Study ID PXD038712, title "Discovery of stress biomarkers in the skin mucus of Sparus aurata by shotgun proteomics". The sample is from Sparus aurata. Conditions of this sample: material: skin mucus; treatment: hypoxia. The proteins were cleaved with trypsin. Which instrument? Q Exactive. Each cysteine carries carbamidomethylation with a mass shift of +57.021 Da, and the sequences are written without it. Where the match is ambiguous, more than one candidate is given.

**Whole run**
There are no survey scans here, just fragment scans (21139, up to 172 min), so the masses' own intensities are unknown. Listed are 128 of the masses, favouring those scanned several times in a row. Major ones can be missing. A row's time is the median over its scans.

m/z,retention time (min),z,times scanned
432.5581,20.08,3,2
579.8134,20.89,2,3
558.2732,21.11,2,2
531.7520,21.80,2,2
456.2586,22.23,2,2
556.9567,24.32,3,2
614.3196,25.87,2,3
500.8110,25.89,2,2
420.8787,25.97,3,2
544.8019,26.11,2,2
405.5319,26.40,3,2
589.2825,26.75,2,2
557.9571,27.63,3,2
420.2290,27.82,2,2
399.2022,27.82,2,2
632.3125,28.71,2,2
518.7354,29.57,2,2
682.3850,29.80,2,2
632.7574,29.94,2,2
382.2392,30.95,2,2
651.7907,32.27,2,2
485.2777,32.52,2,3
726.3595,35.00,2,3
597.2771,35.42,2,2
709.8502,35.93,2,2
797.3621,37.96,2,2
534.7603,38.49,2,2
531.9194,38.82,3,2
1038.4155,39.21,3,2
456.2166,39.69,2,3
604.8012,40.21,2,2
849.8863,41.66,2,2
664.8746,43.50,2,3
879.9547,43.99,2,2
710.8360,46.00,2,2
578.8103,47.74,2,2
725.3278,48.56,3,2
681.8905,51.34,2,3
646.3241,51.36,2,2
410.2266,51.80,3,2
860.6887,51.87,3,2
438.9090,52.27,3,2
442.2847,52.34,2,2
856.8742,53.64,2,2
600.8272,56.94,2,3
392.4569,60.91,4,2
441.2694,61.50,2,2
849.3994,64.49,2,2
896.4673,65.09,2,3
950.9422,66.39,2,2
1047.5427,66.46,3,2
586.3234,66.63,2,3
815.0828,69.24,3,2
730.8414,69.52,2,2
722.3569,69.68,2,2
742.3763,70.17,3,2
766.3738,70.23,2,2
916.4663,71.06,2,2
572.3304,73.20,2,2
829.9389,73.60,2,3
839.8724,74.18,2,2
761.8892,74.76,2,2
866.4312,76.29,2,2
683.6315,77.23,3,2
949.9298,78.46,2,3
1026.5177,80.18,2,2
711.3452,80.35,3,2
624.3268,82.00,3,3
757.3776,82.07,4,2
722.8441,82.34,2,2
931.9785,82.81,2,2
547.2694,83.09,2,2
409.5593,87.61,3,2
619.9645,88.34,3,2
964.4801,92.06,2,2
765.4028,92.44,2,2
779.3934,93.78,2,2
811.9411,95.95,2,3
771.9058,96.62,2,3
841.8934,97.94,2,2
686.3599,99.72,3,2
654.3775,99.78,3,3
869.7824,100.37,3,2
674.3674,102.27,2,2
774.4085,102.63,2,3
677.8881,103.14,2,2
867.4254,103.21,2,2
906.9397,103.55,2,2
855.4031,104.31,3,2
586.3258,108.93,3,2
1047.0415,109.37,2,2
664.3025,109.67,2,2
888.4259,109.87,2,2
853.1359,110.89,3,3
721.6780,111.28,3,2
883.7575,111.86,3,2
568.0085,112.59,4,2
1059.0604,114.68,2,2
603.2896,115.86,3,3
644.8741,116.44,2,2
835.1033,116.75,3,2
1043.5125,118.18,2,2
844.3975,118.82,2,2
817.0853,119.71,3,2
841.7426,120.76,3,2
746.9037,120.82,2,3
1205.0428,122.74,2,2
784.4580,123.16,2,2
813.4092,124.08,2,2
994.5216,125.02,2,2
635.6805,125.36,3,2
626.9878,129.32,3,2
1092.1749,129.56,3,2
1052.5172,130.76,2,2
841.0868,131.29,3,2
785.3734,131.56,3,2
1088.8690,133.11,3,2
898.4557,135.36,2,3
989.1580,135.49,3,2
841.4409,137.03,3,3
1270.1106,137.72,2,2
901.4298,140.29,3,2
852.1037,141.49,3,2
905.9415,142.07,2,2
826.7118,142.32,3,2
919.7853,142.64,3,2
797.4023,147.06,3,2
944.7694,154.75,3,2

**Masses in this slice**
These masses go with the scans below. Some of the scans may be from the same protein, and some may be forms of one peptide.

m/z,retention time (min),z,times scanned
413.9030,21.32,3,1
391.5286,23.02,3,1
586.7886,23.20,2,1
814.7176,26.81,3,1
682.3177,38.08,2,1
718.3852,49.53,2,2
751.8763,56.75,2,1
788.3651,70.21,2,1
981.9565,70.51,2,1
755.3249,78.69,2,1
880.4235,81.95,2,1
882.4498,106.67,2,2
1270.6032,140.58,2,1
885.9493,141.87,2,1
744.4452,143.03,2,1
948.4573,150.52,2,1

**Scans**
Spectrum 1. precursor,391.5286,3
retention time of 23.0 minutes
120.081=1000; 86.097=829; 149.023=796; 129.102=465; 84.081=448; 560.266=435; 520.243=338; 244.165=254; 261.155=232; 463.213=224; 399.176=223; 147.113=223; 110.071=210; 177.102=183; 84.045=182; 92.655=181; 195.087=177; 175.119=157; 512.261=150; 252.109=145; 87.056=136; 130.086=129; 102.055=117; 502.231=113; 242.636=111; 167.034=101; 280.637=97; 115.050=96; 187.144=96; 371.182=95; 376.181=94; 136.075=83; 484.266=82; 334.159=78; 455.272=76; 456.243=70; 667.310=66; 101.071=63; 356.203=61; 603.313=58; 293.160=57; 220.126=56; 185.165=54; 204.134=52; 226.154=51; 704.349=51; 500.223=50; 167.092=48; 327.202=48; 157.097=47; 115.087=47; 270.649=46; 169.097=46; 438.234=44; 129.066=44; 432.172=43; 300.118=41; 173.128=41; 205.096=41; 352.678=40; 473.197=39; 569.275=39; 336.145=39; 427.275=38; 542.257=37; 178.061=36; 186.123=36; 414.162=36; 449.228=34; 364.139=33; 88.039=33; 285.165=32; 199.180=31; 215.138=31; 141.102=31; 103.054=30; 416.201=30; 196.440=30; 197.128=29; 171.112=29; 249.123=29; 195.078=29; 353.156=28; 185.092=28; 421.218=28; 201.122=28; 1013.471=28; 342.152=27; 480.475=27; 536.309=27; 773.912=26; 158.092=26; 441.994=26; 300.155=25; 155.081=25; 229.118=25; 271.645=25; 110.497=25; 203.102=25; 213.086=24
Candidates:
1. GHGFITPSDGGK (prob. 0.99)
Source protein: Calcium regulated heat stable protein 1 (carhsp1, A0A671XST8)
Peak assignments: imm K-17 at 84.08, imm L/I at 86.10, imm D at 88.04, imm H at 110.07, imm F at 120.08, y1-18 at 129.10, y1-17 at 130.09, y1 at 147.11, a2 at 167.09, y2-18 at 186.12, b2 at 195.09, y2 at 204.13, b3 at 252.11, y3 at 261.16, y6(2+) at 280.64, int PSD at 300.12, a4 at 371.18, y4 at 376.18, b4 at 399.18, int PSDGG at 414.16, y5 at 463.21, a5 at 484.27, b5 at 512.26, y6-18 at 542.26, y6 at 560.27

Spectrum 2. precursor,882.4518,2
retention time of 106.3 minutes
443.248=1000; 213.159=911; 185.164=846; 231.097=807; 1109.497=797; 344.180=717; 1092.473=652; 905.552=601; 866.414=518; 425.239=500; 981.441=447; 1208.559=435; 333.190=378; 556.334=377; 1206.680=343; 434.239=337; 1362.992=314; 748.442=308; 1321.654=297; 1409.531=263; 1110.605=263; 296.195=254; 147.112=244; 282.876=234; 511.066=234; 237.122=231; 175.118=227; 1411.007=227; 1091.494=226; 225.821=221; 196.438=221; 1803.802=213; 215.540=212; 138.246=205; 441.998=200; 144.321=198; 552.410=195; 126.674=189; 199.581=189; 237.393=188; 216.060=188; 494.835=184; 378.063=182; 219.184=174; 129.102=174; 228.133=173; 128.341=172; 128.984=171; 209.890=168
Candidates:
1. VITELVQDGNNFTWK (prob. 0.99)
Source protein: Fatty acid binding protein 6 (FABP6, A0A671UIH7)
Peak assignments: y1-18 at 129.10, y1 at 147.11, a2 at 185.16, b2 at 213.16, int VQ at 228.13, int TE at 231.10, b3-18 at 296.20, y2 at 333.19, int ITE at 344.18, b4-18 at 425.24, y3 at 434.24, b4 at 443.25, b5 at 556.33, y7 at 866.41, y8 at 981.44, y9-18 at 1091.49, y9-17 at 1092.47, y9 at 1109.50, y10 at 1208.56, y11 at 1321.65

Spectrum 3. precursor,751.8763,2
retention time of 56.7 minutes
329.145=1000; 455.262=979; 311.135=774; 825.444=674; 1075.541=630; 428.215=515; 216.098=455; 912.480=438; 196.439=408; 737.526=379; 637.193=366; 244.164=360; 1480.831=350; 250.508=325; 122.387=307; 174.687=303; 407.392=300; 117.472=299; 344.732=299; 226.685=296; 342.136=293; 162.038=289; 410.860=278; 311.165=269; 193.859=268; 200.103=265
Candidates:
1. [+42.0106]-ASQVYSPTTAPNPK (prob. 0.90)
Source protein: CKLF-like MARVEL transmembrane domain containing 6 (LOC115567329, A0A671YQ77)
Peak assignments: int SQ at 216.10, y2 at 244.16, b3-18 at 311.14, b3 at 329.15, b4 at 428.22, y4 at 455.26, y8 at 825.44, y9 at 912.48, y10 at 1075.54

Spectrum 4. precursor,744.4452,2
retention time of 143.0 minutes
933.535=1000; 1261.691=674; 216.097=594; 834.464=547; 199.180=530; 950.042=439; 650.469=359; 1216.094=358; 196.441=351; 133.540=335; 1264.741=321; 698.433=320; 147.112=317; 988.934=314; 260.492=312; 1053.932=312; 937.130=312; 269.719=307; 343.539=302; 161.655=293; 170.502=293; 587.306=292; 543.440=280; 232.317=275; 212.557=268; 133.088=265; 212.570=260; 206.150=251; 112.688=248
Candidates: unassigned

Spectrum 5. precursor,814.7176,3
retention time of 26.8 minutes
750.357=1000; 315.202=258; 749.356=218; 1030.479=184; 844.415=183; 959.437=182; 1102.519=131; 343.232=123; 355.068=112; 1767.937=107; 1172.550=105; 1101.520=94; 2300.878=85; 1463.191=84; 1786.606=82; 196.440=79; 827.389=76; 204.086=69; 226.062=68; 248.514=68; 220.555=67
Candidates:
1. TNGDVSAKPDGEVAAADGNGTAEPAK (prob. 0.60)
Source protein: MARCKS-like 1a (marcksl1a, A0A671WFJ7), if the peptide is right
Peak assignments: y3 at 315.20, y9-17 at 827.39, y9 at 844.42, y10 at 959.44, y11 at 1030.48, y12 at 1101.52, y13 at 1172.55

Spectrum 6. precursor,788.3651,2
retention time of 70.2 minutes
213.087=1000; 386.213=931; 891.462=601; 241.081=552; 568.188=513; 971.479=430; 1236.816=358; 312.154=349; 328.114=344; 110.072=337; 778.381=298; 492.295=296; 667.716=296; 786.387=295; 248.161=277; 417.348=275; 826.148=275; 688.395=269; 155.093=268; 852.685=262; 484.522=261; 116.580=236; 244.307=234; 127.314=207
Candidates: no reliable match

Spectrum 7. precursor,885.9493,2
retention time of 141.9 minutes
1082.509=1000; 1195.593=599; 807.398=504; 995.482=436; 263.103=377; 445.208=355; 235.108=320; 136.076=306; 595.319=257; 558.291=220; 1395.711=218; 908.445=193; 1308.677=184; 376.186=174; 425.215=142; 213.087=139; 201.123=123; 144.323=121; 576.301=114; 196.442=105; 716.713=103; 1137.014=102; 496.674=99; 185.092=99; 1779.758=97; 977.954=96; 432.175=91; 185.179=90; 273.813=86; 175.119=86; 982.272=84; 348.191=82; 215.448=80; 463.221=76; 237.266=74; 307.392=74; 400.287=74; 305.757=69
Candidates:
1. DFISLLSSTPDAVSYR (prob. 0.99)
Source protein: Caspase a (LOC115594230, A0A671UXN2)
Peak assignments: imm Y at 136.08, y1 at 175.12, int PD-28 at 185.09, int IS at 201.12, int PD at 213.09, a2 at 235.11, b2 at 263.10, a3 at 348.19, b3 at 376.19, y3 at 425.22, b4-18 at 445.21, b4 at 463.22, b5-18 at 558.29, b5 at 576.30, y5 at 595.32, y7 at 807.40, y8 at 908.45, y9 at 995.48, y10 at 1082.51, y11 at 1195.59, y12 at 1308.68, y13 at 1395.71

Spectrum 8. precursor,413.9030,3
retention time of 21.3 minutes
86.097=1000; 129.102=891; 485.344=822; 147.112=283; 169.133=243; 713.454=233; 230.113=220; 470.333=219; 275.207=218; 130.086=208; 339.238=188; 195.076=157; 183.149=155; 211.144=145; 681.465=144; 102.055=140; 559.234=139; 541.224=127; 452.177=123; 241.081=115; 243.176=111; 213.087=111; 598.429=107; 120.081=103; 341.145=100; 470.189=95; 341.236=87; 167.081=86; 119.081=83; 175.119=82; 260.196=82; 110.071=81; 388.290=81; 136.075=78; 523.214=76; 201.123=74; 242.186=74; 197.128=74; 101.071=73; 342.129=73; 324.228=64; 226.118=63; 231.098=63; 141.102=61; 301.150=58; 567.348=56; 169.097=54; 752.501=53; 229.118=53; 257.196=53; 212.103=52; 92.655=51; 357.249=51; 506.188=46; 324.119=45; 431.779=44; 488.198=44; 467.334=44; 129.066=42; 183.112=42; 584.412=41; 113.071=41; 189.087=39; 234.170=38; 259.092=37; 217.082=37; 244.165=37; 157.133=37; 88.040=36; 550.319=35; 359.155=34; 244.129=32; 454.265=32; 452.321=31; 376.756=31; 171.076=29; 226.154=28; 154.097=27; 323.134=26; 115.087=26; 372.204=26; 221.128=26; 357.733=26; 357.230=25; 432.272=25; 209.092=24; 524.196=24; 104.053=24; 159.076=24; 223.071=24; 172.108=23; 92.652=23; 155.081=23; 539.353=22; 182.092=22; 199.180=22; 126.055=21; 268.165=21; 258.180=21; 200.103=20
Candidates:
1. EETQAPVPLKK (prob. 0.99)
Source protein: SERPINE1 mRNA binding protein 1a (SERBP1, A0A671W122)
Peak assignments: imm L/I at 86.10, imm Q at 101.07, a1 at 102.06, y1-18 at 129.10, y1-17 at 130.09, int AP-28 at 141.10, y1 at 147.11, int AP at 169.10, int PV-28 at 169.13, int QA-28 at 172.11, int PL-28 at 183.15, int PV at 197.13, int QA at 200.10, int PL at 211.14, int TQ-18 at 212.10, int TQ at 230.11, a2 at 231.10, b2-18 at 241.08, int LK at 242.19, y4(2+) at 243.18, y2-18 at 257.20, y2-17 at 258.18, b2 at 259.09, int APV at 268.17, y2 at 275.21, int TQA at 301.15, int PLK at 339.24, int ETQ-18 at 341.15, y6(2+) at 341.24, b3-18 at 342.13, int ETQ at 359.16, y7(2+) at 376.76, y3 at 388.29, y8-17(2+) at 432.27, y4-18 at 467.33, b4-18 at 470.19, y4 at 485.34, b4 at 488.20, b5-18 at 541.22, b5 at 559.23, y5 at 584.41, y6 at 681.47, y7 at 752.50

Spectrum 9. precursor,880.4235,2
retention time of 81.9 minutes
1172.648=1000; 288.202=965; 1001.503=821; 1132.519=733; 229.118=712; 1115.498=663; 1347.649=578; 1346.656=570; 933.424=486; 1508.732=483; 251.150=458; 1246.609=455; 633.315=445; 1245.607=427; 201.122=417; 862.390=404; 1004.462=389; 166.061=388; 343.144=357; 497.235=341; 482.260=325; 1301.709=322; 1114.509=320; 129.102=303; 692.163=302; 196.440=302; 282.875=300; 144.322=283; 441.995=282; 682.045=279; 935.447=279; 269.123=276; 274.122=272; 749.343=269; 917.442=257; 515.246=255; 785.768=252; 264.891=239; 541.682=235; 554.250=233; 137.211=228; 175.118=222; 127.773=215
Candidates:
1. DLGQTIQAANDTEDLR (prob. 0.99)
Source protein: Protein kinase C and casein kinase substrate in neurons 3 (PACSIN3, A0A671VSE8)
Peak assignments: y1 at 175.12, a2 at 201.12, b2 at 229.12, y2 at 288.20, b5-18 at 497.24, b5 at 515.25, y5 at 633.32, y7 at 862.39, y8 at 933.42, y9 at 1004.46, y10-18 at 1114.51, y10-17 at 1115.50, y10 at 1132.52, y11 at 1245.61, y11 iso1 at 1246.61, y12 at 1346.66, y12 iso1 at 1347.65

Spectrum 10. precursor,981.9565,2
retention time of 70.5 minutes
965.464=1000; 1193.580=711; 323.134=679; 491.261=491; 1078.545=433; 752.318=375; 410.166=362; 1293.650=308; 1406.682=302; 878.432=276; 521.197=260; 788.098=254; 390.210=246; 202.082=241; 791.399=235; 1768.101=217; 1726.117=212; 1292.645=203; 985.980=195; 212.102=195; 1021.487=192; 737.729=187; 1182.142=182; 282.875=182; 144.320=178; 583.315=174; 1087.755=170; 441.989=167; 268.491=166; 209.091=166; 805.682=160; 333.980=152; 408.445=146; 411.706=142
Candidates:
1. EPNSENVDISSGSGVTGWK (prob. 0.99)
Source protein: small monomeric GTPase (RAB10, A0A671V9L4)
Peak assignments: int NS at 202.08, b2-18 at 209.09, int PN at 212.10, b3-18 at 323.13, y3 at 390.21, b4-18 at 410.17, y4 at 491.26, b7-18 at 752.32, y8 at 791.40, y9 at 878.43, y10 at 965.46, y11 at 1078.55, y12 at 1193.58, y13 at 1292.65, y13 iso1 at 1293.65, y14 at 1406.68

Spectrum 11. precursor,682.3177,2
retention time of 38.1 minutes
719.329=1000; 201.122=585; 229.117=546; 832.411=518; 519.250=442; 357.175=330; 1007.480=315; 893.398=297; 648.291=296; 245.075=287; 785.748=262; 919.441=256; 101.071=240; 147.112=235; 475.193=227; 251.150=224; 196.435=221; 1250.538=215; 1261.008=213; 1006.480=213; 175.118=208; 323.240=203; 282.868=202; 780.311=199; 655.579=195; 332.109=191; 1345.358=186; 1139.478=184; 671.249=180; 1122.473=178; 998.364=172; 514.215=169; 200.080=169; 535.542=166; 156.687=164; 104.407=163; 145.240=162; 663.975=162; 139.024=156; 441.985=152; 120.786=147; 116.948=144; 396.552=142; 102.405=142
Candidates:
1. IDESSLAETQDR (prob. 0.99)
Source protein: START domain-containing protein 10 (STARD10, A0A671VT45)
Peak assignments: imm Q at 101.07, y1 at 175.12, a2 at 201.12, b2 at 229.12, int DE at 245.08, int DES at 332.11, b5-18 at 514.22, y4 at 519.25, y5 at 648.29, y6 at 719.33, y7 at 832.41, y8 at 919.44, y9 at 1006.48, y11 at 1250.54

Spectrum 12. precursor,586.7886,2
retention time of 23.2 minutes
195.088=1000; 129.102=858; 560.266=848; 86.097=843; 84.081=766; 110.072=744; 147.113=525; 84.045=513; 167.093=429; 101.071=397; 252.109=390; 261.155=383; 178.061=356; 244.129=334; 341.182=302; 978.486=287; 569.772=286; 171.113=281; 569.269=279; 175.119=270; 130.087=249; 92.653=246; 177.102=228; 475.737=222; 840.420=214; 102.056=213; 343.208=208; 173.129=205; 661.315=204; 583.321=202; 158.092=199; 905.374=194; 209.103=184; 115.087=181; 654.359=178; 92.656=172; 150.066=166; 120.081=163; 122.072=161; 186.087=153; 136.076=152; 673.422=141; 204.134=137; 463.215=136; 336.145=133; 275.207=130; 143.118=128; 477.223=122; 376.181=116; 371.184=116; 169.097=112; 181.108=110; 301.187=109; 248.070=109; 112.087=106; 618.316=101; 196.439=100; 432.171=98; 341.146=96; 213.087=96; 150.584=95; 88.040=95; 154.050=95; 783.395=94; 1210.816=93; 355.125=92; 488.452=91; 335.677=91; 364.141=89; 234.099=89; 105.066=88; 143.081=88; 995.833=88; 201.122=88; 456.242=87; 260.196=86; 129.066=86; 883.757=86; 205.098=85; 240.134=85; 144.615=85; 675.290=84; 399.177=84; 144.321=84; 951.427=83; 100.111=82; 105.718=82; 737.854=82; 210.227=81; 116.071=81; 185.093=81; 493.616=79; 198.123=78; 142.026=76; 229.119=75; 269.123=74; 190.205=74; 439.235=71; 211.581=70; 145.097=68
Same neutral mass as scan 1, in a different charge state and at about the same time. Shared peaks include that scan's b3, b4, y1, y2, y3, y4, y5 and y6.
Candidates:
1. GHGFITPSDGGK (prob. 0.99)
Source protein: Calcium regulated heat stable protein 1 (carhsp1, A0A671XST8)
Peak assignments: imm K-17 at 84.08, imm L/I at 86.10, imm D at 88.04, imm H at 110.07, imm F at 120.08, y1-18 at 129.10, y1-17 at 130.09, y1 at 147.11, a2 at 167.09, b2 at 195.09, y2 at 204.13, b3-18 at 234.10, y3-17 at 244.13, b3 at 252.11, y3 at 261.16, a4 at 371.18, y4 at 376.18, b4 at 399.18, y5 at 463.22, y6 at 560.27, y7 at 661.32, b10-18 at 951.43, y10 at 978.49

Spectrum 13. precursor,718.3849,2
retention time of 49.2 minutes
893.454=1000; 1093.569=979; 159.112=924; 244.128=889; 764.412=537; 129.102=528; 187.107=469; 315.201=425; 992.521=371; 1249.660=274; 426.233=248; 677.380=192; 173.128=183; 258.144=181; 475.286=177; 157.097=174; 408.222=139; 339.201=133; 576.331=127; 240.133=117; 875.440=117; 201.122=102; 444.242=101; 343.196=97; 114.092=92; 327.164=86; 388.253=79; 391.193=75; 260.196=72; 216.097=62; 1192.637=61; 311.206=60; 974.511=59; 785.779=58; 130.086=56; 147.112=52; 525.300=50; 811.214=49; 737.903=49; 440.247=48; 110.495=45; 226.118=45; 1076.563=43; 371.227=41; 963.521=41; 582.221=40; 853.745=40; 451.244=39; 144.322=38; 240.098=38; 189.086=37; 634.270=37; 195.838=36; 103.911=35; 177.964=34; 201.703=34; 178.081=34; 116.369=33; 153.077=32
Candidates:
1. KDVPSKMAIFDGK (prob. 0.90)
Source protein: Prenylcysteine oxidase 1 (PCYOX1, A0A671YEW5)
Peak assignments: y1-18 at 129.10, y1-17 at 130.09, y1 at 147.11, y2-17 at 187.11, b2-18 at 226.12, b2 at 244.13, a3 at 315.20, b3 at 343.20, b4 at 440.25, y10 at 1093.57, y11 at 1192.64

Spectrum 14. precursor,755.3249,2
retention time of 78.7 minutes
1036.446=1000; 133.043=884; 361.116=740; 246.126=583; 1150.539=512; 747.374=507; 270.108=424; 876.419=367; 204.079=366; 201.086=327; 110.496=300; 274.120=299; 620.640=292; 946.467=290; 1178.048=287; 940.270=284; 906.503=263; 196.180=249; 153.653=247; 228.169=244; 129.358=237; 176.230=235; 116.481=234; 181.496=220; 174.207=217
Candidates:
1. AECLCEEGWSLR (prob. 0.90)
Source protein: START domain-containing protein 10 (STARD10, A0A671VT45)
Peak assignments: imm C(cam) at 133.04, b2 at 201.09, b3 at 361.12, y6 at 747.37, y7 at 876.42, y8 at 1036.45

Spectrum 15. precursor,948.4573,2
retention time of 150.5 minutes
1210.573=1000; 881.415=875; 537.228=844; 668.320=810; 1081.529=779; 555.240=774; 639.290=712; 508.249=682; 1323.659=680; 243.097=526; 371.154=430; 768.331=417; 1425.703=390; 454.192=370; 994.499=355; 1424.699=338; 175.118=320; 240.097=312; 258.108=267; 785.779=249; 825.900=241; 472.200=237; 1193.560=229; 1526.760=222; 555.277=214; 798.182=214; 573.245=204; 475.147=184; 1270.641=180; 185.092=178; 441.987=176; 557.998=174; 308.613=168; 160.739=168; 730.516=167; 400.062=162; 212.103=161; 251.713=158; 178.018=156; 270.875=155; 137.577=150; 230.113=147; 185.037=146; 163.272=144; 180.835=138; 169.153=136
Candidates:
1. [+42.0106]-AEQTTLESLLEMGFER (prob. 0.99)
Source protein: UBX domain protein 1 (ubxn1, A0A671WJR7)
Peak assignments: y1 at 175.12, int QT-18 at 212.10, int QT at 230.11, int EQ-18 at 240.10, b2 at 243.10, int EQ at 258.11, b3 at 371.15, b4-18 at 454.19, b4 at 472.20, y4 at 508.25, b5-18 at 555.24, b5 at 573.25, y5 at 639.29, b6-18 at 668.32, y6 at 768.33, y7 at 881.42, y8 at 994.50, y9 at 1081.53, y10 at 1210.57, y11 at 1323.66, y12 at 1424.70, y12 iso1 at 1425.70

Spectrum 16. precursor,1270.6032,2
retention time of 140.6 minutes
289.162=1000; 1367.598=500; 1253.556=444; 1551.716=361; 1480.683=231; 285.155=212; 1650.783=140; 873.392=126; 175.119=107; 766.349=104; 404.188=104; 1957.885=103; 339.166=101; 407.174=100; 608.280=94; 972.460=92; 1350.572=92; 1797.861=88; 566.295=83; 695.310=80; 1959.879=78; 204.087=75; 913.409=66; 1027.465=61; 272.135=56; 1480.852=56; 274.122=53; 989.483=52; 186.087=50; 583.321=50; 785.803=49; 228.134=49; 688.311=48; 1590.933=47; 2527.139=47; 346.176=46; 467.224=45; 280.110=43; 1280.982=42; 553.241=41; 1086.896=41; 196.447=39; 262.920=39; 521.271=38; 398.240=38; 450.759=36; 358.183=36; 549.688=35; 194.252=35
Candidates:
1. VANLGQCFVAINPENFASGFN[+0.9840]NR (prob. 0.98)
Source protein: Uncharacterized oxidoreductase YjmC-like (LOC115587339, A0A671UD72)
Peak assignments: y1 at 175.12, int AN at 186.09, int NL at 228.13, y2-17 at 272.14, b3 at 285.16, y2 at 289.16, b4 at 398.24, y3 at 404.19, int CFV at 407.17, b6-17 at 566.30, b6 at 583.32, y5 at 608.28, y6 at 695.31, y7 at 766.35, b8-17 at 873.39, y8 at 913.41, b9-17 at 972.46, b9 at 989.48, y9 at 1027.47, y11 at 1253.56, y12-17 at 1350.57, y12 at 1367.60, y13 at 1480.68, y14 at 1551.72, y15 at 1650.78, y16 at 1797.86, y17 at 1957.89

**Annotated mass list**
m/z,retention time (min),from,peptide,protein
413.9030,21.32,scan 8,EETQAPVPLKK,SERBP1
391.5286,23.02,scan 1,GHGFITPSDGGK,carhsp1
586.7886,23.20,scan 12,GHGFITPSDGGK,carhsp1
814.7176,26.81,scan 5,TNGDVSAKPDGEVAAADGNGTAEPAK (uncertain),"marcksl1a, if the peptide is right"
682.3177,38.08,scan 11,IDESSLAETQDR,STARD10
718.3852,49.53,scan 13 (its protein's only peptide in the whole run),KDVPSKMAIFDGK,PCYOX1 (rests on one peptide)
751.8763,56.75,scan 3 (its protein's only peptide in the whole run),[+42.0106]-ASQVYSPTTAPNPK,CKLF-like MARVEL transmembrane domain containing 6 (A0A671YQ77) (rests on one peptide)
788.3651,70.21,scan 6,no label,-
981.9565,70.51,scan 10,EPNSENVDISSGSGVTGWK,RAB10
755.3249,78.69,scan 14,AECLCEEGWSLR,STARD10
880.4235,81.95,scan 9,DLGQTIQAANDTEDLR,PACSIN3
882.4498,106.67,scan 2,VITELVQDGNNFTWK,FABP6
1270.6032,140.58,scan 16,VANLGQCFVAINPENFASGFN[+0.9840]NR,Uncharacterized oxidoreductase YjmC-like (A0A671UD72)
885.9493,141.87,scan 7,DFISLLSSTPDAVSYR,Caspase a (A0A671UXN2)
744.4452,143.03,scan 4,no label,-
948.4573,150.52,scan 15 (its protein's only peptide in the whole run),[+42.0106]-AEQTTLESLLEMGFER,ubxn1 (rests on one peptide)

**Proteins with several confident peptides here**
- Scans 11 and 14: 2 peptides of START domain-containing protein 10 (STARD10, A0A671VT45). These scans cover residues 84-95 and 312-323 of its 328 residues.